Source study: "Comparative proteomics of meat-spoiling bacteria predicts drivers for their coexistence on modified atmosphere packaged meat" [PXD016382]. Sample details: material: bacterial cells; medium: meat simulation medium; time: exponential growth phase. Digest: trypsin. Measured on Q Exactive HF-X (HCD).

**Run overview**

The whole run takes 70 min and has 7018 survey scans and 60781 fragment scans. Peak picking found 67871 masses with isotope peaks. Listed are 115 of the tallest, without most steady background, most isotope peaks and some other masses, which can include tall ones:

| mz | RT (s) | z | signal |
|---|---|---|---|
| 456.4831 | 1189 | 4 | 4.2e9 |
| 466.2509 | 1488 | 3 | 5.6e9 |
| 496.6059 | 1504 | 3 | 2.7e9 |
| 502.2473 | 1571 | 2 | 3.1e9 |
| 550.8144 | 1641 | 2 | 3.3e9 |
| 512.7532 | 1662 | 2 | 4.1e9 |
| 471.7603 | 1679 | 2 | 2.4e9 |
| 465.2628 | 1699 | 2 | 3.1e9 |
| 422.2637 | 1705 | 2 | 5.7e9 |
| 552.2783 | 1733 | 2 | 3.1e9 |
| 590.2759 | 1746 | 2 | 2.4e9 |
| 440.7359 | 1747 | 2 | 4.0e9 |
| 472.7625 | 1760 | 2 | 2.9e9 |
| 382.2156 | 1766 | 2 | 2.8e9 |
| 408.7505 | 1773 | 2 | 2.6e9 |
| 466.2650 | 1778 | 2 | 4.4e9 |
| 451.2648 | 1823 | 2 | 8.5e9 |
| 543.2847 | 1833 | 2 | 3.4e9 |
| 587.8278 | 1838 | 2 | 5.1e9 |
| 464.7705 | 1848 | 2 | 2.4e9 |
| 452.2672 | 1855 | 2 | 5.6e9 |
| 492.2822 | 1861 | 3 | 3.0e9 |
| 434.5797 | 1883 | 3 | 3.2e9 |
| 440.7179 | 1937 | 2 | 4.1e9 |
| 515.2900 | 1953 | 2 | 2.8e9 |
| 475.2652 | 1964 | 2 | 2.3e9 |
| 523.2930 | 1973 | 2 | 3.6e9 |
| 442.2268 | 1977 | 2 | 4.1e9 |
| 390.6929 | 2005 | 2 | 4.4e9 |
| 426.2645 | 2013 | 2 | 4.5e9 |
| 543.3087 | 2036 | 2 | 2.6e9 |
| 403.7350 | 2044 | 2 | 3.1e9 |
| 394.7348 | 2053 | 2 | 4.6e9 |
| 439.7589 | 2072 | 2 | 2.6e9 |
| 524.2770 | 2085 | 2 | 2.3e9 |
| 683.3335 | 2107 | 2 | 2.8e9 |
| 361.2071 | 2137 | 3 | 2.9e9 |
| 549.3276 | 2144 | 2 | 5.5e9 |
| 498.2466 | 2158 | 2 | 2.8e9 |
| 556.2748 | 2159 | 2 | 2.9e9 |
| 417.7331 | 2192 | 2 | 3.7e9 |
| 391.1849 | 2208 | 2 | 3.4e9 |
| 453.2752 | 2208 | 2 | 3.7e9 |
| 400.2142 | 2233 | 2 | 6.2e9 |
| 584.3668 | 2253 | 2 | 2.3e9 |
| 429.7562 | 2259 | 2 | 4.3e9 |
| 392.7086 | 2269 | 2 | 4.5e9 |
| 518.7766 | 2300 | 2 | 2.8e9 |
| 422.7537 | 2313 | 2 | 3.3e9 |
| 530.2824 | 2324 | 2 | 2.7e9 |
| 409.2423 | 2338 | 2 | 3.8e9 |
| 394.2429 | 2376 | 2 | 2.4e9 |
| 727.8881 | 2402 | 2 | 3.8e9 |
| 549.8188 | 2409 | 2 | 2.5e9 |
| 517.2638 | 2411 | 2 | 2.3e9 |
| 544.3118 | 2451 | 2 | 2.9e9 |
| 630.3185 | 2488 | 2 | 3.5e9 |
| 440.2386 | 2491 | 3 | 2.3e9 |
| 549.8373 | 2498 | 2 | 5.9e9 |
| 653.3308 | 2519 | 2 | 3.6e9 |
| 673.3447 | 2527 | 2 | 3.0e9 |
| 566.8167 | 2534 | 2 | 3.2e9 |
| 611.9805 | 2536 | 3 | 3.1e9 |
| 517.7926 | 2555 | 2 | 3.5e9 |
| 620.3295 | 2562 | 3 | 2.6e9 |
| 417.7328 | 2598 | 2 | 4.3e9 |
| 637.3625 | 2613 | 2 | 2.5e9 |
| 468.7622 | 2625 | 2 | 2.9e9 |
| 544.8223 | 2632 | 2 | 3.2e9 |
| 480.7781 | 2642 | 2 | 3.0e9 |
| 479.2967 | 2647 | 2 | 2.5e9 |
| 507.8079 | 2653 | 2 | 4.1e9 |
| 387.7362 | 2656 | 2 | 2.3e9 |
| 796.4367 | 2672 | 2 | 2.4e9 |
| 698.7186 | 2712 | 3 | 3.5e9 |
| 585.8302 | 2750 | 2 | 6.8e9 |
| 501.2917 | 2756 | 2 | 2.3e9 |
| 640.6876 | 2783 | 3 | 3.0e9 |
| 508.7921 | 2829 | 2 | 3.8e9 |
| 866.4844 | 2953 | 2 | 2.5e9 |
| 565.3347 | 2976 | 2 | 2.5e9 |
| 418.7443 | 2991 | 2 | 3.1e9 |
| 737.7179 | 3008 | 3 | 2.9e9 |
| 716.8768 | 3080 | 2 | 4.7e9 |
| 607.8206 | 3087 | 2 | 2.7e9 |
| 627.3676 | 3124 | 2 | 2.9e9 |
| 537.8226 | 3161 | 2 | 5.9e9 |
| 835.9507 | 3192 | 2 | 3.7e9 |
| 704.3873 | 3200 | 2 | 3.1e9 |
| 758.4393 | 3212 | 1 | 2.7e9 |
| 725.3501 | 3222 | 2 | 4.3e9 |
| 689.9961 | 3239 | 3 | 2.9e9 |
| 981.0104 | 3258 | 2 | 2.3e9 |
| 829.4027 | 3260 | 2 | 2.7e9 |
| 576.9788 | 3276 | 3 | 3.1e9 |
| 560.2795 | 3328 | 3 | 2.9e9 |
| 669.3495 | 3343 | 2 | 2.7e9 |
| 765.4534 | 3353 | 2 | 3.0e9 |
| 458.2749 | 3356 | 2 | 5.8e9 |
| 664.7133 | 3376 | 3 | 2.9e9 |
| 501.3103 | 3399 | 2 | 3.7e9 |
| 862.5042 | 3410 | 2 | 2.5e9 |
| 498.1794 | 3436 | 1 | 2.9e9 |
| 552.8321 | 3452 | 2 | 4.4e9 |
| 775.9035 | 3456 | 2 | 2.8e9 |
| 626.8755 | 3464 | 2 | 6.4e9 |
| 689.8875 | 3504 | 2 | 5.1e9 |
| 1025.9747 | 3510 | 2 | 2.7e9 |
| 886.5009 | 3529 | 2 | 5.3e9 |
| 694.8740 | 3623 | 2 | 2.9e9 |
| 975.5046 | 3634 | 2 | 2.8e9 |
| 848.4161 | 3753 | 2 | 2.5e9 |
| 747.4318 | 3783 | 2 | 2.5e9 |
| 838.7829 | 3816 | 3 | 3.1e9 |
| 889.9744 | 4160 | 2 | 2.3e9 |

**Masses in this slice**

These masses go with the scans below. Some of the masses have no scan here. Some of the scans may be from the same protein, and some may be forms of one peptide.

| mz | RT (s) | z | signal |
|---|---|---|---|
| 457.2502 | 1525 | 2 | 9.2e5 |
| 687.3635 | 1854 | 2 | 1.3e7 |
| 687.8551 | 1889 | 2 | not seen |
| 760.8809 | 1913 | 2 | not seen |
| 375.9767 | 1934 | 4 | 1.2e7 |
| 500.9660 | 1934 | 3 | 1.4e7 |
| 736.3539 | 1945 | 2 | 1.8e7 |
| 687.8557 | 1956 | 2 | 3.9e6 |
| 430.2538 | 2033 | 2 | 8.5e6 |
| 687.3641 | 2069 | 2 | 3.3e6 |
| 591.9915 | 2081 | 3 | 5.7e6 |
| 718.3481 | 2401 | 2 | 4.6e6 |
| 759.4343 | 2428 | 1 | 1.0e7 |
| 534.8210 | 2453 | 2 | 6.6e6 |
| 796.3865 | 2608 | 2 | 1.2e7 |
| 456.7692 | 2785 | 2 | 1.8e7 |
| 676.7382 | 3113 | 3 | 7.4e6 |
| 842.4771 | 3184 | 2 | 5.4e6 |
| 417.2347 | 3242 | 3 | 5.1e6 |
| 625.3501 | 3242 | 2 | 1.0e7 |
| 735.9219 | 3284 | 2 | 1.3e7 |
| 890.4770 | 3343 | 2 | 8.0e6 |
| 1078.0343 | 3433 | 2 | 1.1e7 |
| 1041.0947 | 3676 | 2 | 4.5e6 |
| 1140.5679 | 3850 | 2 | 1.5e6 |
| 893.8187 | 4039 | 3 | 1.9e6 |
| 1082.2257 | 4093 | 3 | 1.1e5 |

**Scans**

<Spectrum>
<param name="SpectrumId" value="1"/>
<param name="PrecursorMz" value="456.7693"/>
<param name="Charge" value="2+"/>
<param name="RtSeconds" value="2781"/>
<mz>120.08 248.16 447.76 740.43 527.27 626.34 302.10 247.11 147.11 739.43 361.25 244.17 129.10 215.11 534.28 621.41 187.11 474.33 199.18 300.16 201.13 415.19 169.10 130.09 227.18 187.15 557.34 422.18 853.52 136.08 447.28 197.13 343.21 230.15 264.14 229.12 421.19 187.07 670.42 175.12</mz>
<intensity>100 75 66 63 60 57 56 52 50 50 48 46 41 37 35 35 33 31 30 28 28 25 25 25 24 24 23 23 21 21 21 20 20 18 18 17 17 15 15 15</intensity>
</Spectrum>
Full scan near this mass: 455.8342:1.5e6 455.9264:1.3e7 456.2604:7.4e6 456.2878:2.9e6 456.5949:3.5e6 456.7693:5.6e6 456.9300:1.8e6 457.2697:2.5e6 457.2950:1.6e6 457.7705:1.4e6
Labelled peaks: y1 147.11, y2 248.16, y3 361.25, y4 474.33, y5 621.41, y1-H2O 129.10, y1-NH3 130.09, y2-H2O 230.15, b3-H2O 421.19, b3-NH3 422.18, b4-H2O 534.28, a2 264.14, p-H2O^2 447.76, Imm-F 120.08, Imm-Y 136.08
First choice: QYFLITK
Assignment confidence: firm, 99%
Another precursor seems to contribute: VDADLIIVGAHSR, charge 3, m/z 455.93; its peaks: y1 175.12, b2 215.11, y5 527.27, y6 626.34, y7 739.43, b7 740.43

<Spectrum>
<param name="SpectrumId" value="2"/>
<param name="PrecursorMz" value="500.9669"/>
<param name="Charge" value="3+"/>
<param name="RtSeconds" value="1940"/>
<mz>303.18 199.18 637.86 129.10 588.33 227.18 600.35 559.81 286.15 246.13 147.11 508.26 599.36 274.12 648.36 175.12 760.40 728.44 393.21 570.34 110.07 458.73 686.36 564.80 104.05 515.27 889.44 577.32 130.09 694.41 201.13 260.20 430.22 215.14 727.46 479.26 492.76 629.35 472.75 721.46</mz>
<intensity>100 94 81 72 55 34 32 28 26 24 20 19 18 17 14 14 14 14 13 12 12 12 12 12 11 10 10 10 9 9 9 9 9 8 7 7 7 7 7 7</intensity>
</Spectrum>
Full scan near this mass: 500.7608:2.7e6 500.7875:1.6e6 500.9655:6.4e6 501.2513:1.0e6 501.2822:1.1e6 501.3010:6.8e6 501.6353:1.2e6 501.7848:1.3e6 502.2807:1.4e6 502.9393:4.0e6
Labelled peaks: y1 147.11, y2 260.20, y6 721.46, y10^2 559.81, y11^2 588.33, y12^2 637.86, y13^2 694.41, b2 227.18, y1-H2O 129.10, y1-NH3 130.09, y12-NH3^2 629.35, b11-NH3^2 577.32, a2 199.18, Imm-H 110.07
First choice: IIVGPANDRPHAIK
Assignment confidence: firm, 99%

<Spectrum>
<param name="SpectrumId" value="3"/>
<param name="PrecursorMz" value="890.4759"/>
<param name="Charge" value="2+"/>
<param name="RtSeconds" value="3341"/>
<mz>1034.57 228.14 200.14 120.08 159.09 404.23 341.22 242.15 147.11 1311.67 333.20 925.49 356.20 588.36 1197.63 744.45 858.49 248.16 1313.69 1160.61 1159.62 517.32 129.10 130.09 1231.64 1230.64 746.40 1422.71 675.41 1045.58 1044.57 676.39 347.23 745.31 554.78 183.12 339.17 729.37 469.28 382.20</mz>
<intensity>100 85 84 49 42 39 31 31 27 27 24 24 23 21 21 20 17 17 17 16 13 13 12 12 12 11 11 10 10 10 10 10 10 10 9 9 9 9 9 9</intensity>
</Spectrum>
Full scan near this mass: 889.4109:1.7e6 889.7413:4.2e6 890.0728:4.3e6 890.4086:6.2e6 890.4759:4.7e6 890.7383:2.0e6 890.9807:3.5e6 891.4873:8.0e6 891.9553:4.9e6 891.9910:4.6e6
Labelled peaks: y1 147.11, y2 248.16, y3 347.23, y6 675.41, y9 1034.57, y10 1197.63, y11 1311.67, b2 228.14, b3 341.22, b4 469.28, y1-H2O 129.10, y1-NH3 130.09, y12-NH3 1422.71, b6-NH3 729.37, a2 200.14, LQ internal 242.15, LQN internal 356.20, Imm-F 120.08
First choice: NILQNYPFDNTLVTK
Assignment confidence: firm, 99%

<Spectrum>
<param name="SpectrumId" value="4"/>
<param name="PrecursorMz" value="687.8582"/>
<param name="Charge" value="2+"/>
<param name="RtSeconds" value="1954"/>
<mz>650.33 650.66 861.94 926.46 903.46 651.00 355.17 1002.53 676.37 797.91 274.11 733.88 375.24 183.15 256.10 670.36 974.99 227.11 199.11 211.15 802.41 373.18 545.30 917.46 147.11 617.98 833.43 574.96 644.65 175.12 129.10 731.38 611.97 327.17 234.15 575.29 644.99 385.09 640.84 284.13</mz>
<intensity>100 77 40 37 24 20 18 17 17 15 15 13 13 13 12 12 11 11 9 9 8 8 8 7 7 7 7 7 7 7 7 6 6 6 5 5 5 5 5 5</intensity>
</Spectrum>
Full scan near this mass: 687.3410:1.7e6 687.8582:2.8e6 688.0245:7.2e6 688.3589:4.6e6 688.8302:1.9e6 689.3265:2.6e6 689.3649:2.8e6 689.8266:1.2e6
Labelled peaks: y1 147.11, y6 731.38, y7 802.41, y8 903.46, y9 1002.53, b3 274.11, b4 373.18, y1-H2O 129.10, b3-H2O 256.10, b4-H2O 355.17
First choice: N(+0.98)GTVVTAENNNIK
Assignment confidence: firm, 98%

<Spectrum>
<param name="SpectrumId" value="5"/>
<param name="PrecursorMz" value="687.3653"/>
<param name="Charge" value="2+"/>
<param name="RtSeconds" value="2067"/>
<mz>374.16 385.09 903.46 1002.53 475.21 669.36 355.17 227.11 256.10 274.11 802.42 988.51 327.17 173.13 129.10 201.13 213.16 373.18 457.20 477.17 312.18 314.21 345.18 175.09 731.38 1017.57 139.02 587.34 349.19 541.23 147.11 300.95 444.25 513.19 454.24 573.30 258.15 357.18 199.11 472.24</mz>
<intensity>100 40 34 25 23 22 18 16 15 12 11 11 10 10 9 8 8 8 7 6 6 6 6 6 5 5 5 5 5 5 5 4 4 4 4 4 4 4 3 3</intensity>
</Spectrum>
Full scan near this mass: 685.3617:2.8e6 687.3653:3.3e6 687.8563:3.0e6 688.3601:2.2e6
Relative to scan 4, this peptide measures about 0.99 Da lighter. Recurring here: that scan's y1, y6, y7, y8 and y9.
Labelled peaks: y1 147.11, y6 731.38, y7 802.42, y8 903.46, y9 1002.53, y1-H2O 129.10, b3-NH3 256.10, b4-NH3 355.17, b5-NH3 454.24, GTV internal 258.15
First choice: NGTVVTAENNNIK
Assignment confidence: good, 90%

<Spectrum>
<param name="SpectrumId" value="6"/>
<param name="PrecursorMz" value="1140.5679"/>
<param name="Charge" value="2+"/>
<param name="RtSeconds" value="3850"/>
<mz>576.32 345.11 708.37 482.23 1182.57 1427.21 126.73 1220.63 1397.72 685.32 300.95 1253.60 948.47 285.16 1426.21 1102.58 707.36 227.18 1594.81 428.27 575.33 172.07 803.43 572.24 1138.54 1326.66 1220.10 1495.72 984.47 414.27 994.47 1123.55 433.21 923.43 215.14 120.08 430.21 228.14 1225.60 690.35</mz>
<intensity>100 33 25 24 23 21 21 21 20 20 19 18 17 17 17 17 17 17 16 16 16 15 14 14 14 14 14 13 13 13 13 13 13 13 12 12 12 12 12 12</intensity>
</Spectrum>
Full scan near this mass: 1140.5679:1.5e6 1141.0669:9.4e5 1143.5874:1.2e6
Labelled peaks: y8 948.47, y10 1182.57, y11 1253.60, y13 1495.72, y14 1594.81, b3 345.11, b5 572.24, b6 685.32, Imm-F 120.08
First choice: DNDINIVELASFSDDEILEK via the M+1 peak
Assignment confidence: good, 90%

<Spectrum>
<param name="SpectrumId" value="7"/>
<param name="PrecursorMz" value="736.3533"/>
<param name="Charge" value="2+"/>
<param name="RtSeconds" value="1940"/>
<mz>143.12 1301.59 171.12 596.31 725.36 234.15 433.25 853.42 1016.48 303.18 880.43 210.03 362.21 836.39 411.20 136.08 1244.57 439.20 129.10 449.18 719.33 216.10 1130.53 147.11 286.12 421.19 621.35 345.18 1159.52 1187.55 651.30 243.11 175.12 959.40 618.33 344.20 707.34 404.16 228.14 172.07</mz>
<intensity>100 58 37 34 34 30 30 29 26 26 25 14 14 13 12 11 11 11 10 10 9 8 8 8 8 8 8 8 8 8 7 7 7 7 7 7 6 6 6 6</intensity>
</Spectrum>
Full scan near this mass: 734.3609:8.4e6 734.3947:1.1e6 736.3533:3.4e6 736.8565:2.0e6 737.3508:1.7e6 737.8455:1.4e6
Labelled peaks: y1 147.11, y2 234.15, y3 362.21, y4 433.25, y5 596.31, y6 725.36, y7 853.42, y8 1016.48, y9 1130.53, y10 1187.55, y11 1244.57, y12 1301.59, y12^2 651.30, b2 171.12, b3 228.14, y1-H2O 129.10, y3-H2O 344.20, y3-NH3 345.18, y6-H2O 707.34, y7-NH3 836.39, b6-NH3 439.20, a2 143.12, GN internal 172.07, QS internal 216.10, GGGN internal 286.12, Imm-Y 136.08
First choice: AVGGGNYQEYAQSK
Assignment confidence: firm, 99%

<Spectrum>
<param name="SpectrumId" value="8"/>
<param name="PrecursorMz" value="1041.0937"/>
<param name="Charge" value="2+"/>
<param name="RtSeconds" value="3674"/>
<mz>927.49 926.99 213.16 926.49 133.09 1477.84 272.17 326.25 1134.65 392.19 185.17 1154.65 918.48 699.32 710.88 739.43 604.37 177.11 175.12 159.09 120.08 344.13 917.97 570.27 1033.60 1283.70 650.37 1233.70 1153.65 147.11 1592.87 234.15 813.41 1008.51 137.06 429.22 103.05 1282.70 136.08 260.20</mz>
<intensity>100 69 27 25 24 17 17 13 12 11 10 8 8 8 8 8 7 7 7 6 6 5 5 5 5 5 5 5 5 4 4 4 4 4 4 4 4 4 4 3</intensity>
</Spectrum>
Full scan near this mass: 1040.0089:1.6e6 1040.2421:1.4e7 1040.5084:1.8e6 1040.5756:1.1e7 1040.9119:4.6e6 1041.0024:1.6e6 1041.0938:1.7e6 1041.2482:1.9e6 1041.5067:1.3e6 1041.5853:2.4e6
Labelled peaks: y1 147.11, y2 234.15, y10 1033.60, y11 1134.65, y14 1477.84, y14^2 739.43, y15 1592.87, b2 213.16, b3 326.25, a2 185.17, IYD internal 392.19, Imm-F 120.08, Imm-Y 136.08
First choice: VIIYDPFVTQTTVGTLVSK
Assignment confidence: firm, 99%

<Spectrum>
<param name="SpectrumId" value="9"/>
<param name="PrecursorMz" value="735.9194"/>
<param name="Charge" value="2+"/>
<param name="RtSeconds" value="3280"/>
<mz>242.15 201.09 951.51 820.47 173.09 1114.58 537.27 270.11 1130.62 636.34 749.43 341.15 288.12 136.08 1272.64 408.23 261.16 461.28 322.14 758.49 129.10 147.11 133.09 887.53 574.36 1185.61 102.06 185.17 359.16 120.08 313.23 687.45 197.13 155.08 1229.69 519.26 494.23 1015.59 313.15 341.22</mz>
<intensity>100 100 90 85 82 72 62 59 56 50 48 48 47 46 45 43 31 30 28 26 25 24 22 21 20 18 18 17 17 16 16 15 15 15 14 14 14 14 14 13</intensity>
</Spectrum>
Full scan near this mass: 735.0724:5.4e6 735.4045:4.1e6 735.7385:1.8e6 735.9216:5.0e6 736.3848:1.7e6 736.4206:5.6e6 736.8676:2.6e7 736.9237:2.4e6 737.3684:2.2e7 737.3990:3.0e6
Labelled peaks: y1 147.11, y4 461.28, y5 574.36, y6 687.45, y7 758.49, y8 887.53, y9 1015.59, y10 1130.62, y11 1229.69, b3 242.15, b4 341.22, y1-H2O 129.10, a4 313.23, Imm-E 102.06
First choice: GALVDQEALINSLK
Assignment confidence: firm, 99%

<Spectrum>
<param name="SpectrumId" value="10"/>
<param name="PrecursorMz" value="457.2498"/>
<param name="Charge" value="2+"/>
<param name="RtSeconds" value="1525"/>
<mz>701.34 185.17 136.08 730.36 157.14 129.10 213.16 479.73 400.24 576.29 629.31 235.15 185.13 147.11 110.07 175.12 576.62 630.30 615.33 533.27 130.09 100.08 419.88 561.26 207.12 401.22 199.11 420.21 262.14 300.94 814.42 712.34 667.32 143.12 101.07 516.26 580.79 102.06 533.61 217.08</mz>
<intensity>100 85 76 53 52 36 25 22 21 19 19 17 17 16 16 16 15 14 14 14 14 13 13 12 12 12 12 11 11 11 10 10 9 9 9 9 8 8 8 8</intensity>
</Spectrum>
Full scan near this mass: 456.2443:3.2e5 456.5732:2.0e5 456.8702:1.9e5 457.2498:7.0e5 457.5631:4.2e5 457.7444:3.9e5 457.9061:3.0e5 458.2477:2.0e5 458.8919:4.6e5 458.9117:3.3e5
Labelled peaks: no assignments
First choice: not identified

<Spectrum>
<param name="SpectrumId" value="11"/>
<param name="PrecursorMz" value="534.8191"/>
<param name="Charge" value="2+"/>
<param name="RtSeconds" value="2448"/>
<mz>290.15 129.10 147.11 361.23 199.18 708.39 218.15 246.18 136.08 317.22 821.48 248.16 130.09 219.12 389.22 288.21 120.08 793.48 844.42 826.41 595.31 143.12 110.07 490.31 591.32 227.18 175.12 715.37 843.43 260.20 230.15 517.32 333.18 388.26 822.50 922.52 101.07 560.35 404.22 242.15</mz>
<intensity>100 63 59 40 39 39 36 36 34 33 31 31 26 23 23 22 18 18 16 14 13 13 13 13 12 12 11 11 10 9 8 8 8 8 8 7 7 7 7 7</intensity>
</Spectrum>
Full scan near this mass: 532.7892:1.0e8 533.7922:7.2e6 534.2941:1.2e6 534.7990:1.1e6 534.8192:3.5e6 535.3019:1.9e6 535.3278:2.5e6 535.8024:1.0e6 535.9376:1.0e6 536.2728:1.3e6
Labelled peaks: y1 147.11, y2 248.16, b4 595.31, b5 708.39, b6 821.48, b7 922.52, y1-H2O 129.10, y1-NH3 130.09, y2-H2O 230.15, a6 793.48, Imm-Q 101.07, Imm-F 120.08, Imm-Y 136.08
First choice: RQYFLITK
Assignment confidence: firm, 98%

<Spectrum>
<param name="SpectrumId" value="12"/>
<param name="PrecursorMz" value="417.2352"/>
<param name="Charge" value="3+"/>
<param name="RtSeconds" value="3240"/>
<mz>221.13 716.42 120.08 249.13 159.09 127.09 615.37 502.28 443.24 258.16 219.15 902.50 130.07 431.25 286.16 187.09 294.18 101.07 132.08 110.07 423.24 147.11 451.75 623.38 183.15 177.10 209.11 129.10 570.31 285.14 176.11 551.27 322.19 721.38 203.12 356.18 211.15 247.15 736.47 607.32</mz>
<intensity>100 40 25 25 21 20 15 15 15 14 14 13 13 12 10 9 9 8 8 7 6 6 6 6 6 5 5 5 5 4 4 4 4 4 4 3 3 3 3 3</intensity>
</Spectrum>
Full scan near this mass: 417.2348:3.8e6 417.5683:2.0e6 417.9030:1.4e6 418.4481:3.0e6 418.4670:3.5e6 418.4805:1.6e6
Labelled peaks: y1 147.11, y2 294.18, y3 431.25, y4 502.28, y5 615.37, y6 716.42, y7 902.50, y7^2 451.75, b2 249.13, y1-H2O 129.10, y7-NH3^2 443.24, a2 221.13, AH internal 209.11, FV-CO internal 219.15, FV internal 247.15, VW-CO internal 258.16, HF internal 285.14, VW internal 286.16, LAH internal 322.19, AHF internal 356.18, TLAH internal 423.24, Imm-H 110.07, Imm-F 120.08, Imm-W 159.09
First choice: TFVWTLAHFK
Assignment confidence: firm, 99%

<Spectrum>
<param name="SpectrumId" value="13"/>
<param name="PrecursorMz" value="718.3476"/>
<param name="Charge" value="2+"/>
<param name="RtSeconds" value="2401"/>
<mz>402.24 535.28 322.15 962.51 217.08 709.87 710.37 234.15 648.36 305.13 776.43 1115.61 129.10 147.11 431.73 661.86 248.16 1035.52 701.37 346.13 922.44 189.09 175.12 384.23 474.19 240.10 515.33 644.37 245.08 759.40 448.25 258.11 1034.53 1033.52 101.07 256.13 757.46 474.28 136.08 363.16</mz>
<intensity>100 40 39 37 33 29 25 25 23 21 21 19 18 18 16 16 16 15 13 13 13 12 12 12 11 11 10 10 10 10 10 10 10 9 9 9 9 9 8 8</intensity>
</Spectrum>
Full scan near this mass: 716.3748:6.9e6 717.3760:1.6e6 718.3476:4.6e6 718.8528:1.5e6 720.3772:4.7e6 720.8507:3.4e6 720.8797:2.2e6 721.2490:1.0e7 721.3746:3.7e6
Labelled peaks: y1 147.11, y2 248.16, y4 448.25, y5 535.28, y6 648.36, y7 776.43, y8 962.51, b2 217.08, b3 346.13, y1-H2O 129.10, y7-NH3 759.40, a2 189.09, Imm-Q 101.07
First choice: TDEQWQISAETK
Assignment confidence: firm, 99%

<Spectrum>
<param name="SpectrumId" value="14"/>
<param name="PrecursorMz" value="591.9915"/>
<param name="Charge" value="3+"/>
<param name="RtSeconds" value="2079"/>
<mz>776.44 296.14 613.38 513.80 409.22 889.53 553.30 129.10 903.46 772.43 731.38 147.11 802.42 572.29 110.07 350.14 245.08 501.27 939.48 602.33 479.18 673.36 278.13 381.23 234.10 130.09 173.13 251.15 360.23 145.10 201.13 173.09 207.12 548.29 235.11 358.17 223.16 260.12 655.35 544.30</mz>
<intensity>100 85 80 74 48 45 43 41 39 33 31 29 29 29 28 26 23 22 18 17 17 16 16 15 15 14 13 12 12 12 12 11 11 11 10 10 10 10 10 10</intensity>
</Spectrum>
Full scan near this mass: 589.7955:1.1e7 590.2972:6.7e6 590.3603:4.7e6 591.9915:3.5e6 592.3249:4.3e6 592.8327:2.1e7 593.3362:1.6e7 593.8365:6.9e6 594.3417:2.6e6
Relative to scan 4, the neutral mass is about 399.25 Da heavier. Shared peaks include that scan's y1, y6, y7 and y8. Shifted by that mass: scan 4's b3 to 673.36 (b7 here), b4 to 772.43 (b8 here).
Labelled peaks: y1 147.11, y5 602.33, y6 731.38, y7 802.42, y8 903.46, b7 673.36, b8 772.43, y1-H2O 129.10, y1-NH3 130.09, b7-H2O 655.35
First choice: SAIKN(+0.98)GTVVTAENNNIK
Assignment confidence: fair, 80%

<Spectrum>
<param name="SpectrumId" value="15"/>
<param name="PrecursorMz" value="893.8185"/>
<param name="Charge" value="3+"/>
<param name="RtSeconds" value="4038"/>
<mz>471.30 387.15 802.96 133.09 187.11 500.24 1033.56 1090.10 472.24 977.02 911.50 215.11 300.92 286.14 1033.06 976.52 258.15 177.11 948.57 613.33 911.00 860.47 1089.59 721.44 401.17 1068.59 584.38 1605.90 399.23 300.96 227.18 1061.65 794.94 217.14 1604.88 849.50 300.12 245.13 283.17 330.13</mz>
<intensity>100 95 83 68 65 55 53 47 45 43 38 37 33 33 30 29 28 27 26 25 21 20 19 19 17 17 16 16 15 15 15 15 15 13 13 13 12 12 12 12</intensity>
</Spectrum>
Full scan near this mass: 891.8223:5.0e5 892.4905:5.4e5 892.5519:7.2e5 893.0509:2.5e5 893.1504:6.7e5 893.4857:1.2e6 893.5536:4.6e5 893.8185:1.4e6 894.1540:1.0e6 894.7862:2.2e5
Labelled peaks: y4 471.30, y5 584.38, y6 721.44, y7 849.50, y8 948.57, y9 1061.65, y14^2 802.96, y15^2 860.47, y16^2 911.00, y17^2 976.52, y18^2 1033.06, y19^2 1089.59, b2 215.11, b3 330.13, b4 387.15, b5 500.24, b6 613.33, a2 187.11, LM-CO internal 217.14, II internal 227.18, LM internal 245.13, DGI internal 286.14, DGII internal 399.23, y16^2 13C 911.50, y17^2 13C 977.02, y18^2 13C 1033.56, y19^2 13C 1090.10
First choice: DVDGIILMTDPFNNAIVQHLPNLK via the M+2 peak
Assignment confidence: firm, 99%

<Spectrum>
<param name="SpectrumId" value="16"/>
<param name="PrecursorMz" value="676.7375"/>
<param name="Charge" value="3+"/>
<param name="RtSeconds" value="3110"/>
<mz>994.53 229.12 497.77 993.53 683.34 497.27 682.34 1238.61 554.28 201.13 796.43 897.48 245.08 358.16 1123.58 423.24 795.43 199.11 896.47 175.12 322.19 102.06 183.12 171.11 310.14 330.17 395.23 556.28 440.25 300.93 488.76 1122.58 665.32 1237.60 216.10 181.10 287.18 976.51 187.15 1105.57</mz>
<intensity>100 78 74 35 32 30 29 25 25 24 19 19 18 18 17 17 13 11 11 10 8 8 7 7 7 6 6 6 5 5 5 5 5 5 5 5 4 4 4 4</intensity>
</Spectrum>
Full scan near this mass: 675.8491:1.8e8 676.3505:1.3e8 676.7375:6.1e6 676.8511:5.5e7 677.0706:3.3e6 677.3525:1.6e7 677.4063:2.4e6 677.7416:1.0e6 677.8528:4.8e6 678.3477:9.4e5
Labelled peaks: b3 216.10
First choice: SAGVVSQTSIVTALKPLQTK
Assignment confidence: tentative, 60%

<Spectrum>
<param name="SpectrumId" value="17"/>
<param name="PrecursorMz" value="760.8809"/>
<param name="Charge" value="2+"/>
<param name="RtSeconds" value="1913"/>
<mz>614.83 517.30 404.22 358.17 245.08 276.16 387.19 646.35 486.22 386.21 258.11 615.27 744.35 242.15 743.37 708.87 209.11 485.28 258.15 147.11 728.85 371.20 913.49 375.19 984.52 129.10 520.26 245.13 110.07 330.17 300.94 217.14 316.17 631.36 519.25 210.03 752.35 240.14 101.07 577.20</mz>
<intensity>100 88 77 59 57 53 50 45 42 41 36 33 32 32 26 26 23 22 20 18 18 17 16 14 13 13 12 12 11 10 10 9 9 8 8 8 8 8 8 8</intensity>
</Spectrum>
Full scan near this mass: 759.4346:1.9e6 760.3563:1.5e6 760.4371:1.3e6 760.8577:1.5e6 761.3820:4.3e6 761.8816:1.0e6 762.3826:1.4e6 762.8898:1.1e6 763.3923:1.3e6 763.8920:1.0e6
Labelled peaks: no assignments
First choice: no confident match

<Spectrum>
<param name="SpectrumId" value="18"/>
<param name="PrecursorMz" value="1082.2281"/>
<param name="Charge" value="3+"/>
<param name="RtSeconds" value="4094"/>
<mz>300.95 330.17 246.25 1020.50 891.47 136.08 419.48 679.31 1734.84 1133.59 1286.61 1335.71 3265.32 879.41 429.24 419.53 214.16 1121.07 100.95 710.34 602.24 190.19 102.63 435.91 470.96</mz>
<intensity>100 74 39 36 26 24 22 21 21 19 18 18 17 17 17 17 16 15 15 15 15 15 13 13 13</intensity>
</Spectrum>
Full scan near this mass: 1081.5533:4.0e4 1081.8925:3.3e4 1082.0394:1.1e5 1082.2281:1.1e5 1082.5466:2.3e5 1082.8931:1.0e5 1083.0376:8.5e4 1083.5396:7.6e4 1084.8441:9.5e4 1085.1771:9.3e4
Labelled peaks: no assignments
First choice: unknown

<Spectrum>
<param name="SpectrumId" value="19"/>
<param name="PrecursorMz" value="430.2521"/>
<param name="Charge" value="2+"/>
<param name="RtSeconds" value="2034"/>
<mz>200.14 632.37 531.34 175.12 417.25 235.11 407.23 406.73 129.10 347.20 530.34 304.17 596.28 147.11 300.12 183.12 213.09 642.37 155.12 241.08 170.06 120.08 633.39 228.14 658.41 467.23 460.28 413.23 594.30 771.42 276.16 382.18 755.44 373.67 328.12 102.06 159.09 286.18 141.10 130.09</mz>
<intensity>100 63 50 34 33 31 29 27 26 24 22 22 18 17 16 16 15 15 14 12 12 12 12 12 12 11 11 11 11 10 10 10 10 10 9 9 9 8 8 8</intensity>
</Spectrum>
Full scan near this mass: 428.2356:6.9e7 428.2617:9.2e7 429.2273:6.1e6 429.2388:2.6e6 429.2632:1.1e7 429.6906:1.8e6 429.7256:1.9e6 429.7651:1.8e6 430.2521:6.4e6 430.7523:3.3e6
Labelled peaks: y1 147.11, y2 276.16, y3 347.20, y4 460.28, y6 632.37, b2 228.14, y1-H2O 129.10, y1-NH3 130.09, a2 200.14, ITA internal 286.18, Imm-E 102.06
First choice: NITAIAEK
Assignment confidence: good, 90%

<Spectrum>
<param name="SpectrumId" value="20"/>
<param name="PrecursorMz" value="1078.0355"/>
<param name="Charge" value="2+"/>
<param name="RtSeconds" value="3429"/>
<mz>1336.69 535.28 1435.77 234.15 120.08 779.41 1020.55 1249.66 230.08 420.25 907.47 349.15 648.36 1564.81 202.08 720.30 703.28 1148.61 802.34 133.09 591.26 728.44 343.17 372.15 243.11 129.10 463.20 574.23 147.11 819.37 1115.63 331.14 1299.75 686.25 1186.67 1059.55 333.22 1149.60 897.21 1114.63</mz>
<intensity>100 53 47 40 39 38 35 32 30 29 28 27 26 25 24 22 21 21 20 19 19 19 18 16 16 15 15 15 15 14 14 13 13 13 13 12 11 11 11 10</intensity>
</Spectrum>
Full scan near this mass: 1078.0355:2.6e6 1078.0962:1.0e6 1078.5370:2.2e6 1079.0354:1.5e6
Labelled peaks: y1 147.11, y2 234.15, y6 648.36, y7 779.41, y8 907.47, y9 1020.55, y10 1148.61, y11 1249.66, y12 1336.69, y13 1435.77, y14 1564.81, b2 202.08, b3 349.15, b4 463.20, b5 591.26, b6 720.30, b7 819.37, y1-H2O 129.10, b3-H2O 331.14, b5-NH3 574.23, b6-NH3 703.28, b7-NH3 802.34, NQ internal 243.11, NQE internal 372.15, Imm-F 120.08
First choice: NSFNQEVSTQLQMVDSLSK
Assignment confidence: firm, 99%

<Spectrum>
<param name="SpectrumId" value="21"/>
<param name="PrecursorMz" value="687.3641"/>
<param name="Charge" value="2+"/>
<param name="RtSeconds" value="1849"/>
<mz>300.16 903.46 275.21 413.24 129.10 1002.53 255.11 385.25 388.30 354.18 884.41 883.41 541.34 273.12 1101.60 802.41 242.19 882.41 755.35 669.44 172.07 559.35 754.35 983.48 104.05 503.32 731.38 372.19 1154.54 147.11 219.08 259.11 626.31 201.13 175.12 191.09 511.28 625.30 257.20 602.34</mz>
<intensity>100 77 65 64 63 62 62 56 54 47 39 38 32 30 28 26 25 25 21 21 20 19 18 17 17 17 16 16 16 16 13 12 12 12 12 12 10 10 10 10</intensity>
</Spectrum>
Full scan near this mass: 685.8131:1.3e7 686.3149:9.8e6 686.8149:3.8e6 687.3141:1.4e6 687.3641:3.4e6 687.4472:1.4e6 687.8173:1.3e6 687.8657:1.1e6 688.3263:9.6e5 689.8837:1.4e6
The same precursor as scan 5, but 4 min earlier. The peaks in common include scan 5's y1, y6, y7, y8 and y9.
Labelled peaks: y1 147.11, y5 602.34, y6 731.38, y7 802.41, y8 903.46, y9 1002.53, y10 1101.60, b2 172.07, b3 273.12, b4 372.19, y1-H2O 129.10, y2-H2O 242.19, b3-H2O 255.11, b4-H2O 354.18
First choice: NGTVVTAENNNIK
Assignment confidence: firm, 99%

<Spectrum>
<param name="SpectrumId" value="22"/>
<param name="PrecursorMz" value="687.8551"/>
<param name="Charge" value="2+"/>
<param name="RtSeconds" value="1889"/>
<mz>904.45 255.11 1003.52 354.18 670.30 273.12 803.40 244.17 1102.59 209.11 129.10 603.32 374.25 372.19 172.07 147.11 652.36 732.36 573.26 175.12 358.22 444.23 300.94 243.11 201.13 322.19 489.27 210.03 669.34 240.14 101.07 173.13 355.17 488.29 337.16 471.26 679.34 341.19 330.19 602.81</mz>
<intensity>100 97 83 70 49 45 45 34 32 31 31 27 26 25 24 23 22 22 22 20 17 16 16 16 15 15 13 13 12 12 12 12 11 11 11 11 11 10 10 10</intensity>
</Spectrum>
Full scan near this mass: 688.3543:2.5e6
Relative to scan 5, this peptide measures about 0.98 Da heavier. Shared peaks include scan 5's y1. Shifted by that mass: scan 5's y6 to 732.36, y7 to 803.40, y8 to 904.45, y9 to 1003.52.
Labelled peaks: y1 147.11, y3 374.25, y4 489.27, y5 603.32, y6 732.36, y7 803.40, y8 904.45, y9 1003.52, y10 1102.59, b2 172.07, b3 273.12, b4 372.19, b5 471.26, y1-H2O 129.10, b3-H2O 255.11, b4-H2O 354.18, p-NH3^2 679.34, TV-CO internal 173.13, TV internal 201.13
First choice: NGTVVTAENN(+0.98)NIK
Assignment confidence: tentative, 60%
Not ruled out: NGTVVTAEN(+0.98)NNIK [speculative, 35%]
Localization is not certain.

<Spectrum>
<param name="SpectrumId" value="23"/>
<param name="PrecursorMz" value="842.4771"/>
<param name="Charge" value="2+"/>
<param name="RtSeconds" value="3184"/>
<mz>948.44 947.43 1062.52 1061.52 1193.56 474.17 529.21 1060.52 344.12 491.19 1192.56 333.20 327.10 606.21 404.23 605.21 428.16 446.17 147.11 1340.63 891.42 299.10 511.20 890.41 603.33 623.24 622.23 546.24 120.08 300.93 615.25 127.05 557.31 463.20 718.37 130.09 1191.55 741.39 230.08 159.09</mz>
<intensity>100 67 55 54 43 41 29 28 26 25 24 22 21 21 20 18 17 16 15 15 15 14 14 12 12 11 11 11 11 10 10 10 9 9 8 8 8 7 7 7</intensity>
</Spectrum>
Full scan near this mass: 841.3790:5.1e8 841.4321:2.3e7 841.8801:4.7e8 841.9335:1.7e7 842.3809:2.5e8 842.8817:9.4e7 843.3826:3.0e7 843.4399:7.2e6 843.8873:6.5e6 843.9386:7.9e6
Labelled peaks: y1 147.11, y1-NH3 130.09, b8-NH3^2 404.23
First choice: NGGRIVINDKDQNLK
Assignment confidence: tentative, 45%
Not ruled out: VINDVLTLQMPNQAK [speculative, 15%]
More than one sequence is compatible with the scan.

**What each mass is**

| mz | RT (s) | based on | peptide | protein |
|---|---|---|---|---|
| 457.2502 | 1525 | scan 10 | unknown | - |
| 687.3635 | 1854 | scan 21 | NGTVVTAENNNIK | Uncharacterized protein (A0AB35FYX1) |
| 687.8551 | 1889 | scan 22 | NGTVVTAENN(+0.98)NIK (site uncertain) | Uncharacterized protein (A0AB35FYX1) |
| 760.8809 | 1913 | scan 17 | unknown | - |
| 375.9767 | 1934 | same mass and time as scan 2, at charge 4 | IIVGPANDRPHAIK | PTS sugar transporter subunit IIB (A0A9Q3SWD8) |
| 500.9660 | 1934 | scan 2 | IIVGPANDRPHAIK | PTS sugar transporter subunit IIB (A0A9Q3SWD8) |
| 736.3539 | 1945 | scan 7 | AVGGGNYQEYAQSK | Bifunctional metallophosphatase/5'-nucleotidase (A0AB35FWY4) |
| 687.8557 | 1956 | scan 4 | N(+0.98)GTVVTAENNNIK | Uncharacterized protein (A0AB35FYX1) |
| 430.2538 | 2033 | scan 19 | NITAIAEK | Phosphoglycerate dehydrogenase (A0AB35FZK6) |
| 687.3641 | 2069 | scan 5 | NGTVVTAENNNIK | Uncharacterized protein (A0AB35FYX1) |
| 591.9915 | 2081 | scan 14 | SAIKN(+0.98)GTVVTAENNNIK (uncertain) | Uncharacterized protein (A0AB35FYX1), if the peptide is right |
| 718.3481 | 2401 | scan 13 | TDEQWQISAETK | Bifunctional metallophosphatase/5'-nucleotidase (A0AB35FWY4) |
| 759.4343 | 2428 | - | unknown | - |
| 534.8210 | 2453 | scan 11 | RQYFLITK | PTS sugar transporter subunit IIB (A0A9Q3SWD8) |
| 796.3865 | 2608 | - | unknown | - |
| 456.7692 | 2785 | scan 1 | QYFLITK | PTS sugar transporter subunit IIB (A0A9Q3SWD8) |
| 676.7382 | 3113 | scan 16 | SAGVVSQTSIVTALKPLQTK (uncertain) | Bifunctional metallophosphatase/5'-nucleotidase (A0AB35FWY4), if the peptide is right |
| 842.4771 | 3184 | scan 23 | NGGRIVINDKDQNLK (only a guess) | - |
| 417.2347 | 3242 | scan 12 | TFVWTLAHFK | PTS sugar transporter subunit IIB (A0A9Q3SWD8) |
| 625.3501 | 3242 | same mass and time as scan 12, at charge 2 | TFVWTLAHFK | PTS sugar transporter subunit IIB (A0A9Q3SWD8) |
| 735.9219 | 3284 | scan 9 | GALVDQEALINSLK | Phosphoglycerate dehydrogenase (A0AB35FZK6) |
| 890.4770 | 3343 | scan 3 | NILQNYPFDNTLVTK | Bifunctional metallophosphatase/5'-nucleotidase (A0AB35FWY4) |
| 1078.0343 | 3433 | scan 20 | NSFNQEVSTQLQMVDSLSK | Uncharacterized protein (A0AB35FYX1) |
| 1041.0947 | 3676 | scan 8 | VIIYDPFVTQTTVGTLVSK | a variant or close relative of Phosphoglycerate dehydrogenase (A0AB35FZK6) |
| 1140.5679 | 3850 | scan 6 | DNDINIVELASFSDDEILEK via the M+1 peak | Phosphoglycerate dehydrogenase (A0AB35FZK6) |
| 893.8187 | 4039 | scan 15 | DVDGIILMTDPFNNAIVQHLPNLK via the M+2 peak | Phosphoglycerate dehydrogenase (A0AB35FZK6) |
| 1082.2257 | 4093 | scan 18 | unknown | - |

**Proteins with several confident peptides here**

- Scans 1, 2, 11 and 12: 4 peptides of PTS sugar transporter subunit IIB (C122C_0631, A0A9Q3SWD8). These scans cover residues 55-64, 75-82 and 104-117 of its 164 residues.
- Scans 3, 7 and 13: 3 peptides of Bifunctional metallophosphatase/5'-nucleotidase (KII88_00595, A0AB35FWY4). These scans cover residues 255-266, 353-367 and 453-466 of its 501 residues. Scan 16 may belong here too.
- Scans 4, 5, 20, 21 and 22: 2 peptides of Uncharacterized protein (KII88_04650, A0AB35FYX1). These scans cover residues 13-31 and 97-109 of its 127 residues. Scan 14 may belong here too.
- Scans 6, 8, 9, 15 and 19: 5 peptides of Phosphoglycerate dehydrogenase (KII88_04620, A0AB35FZK6) or of its close relatives.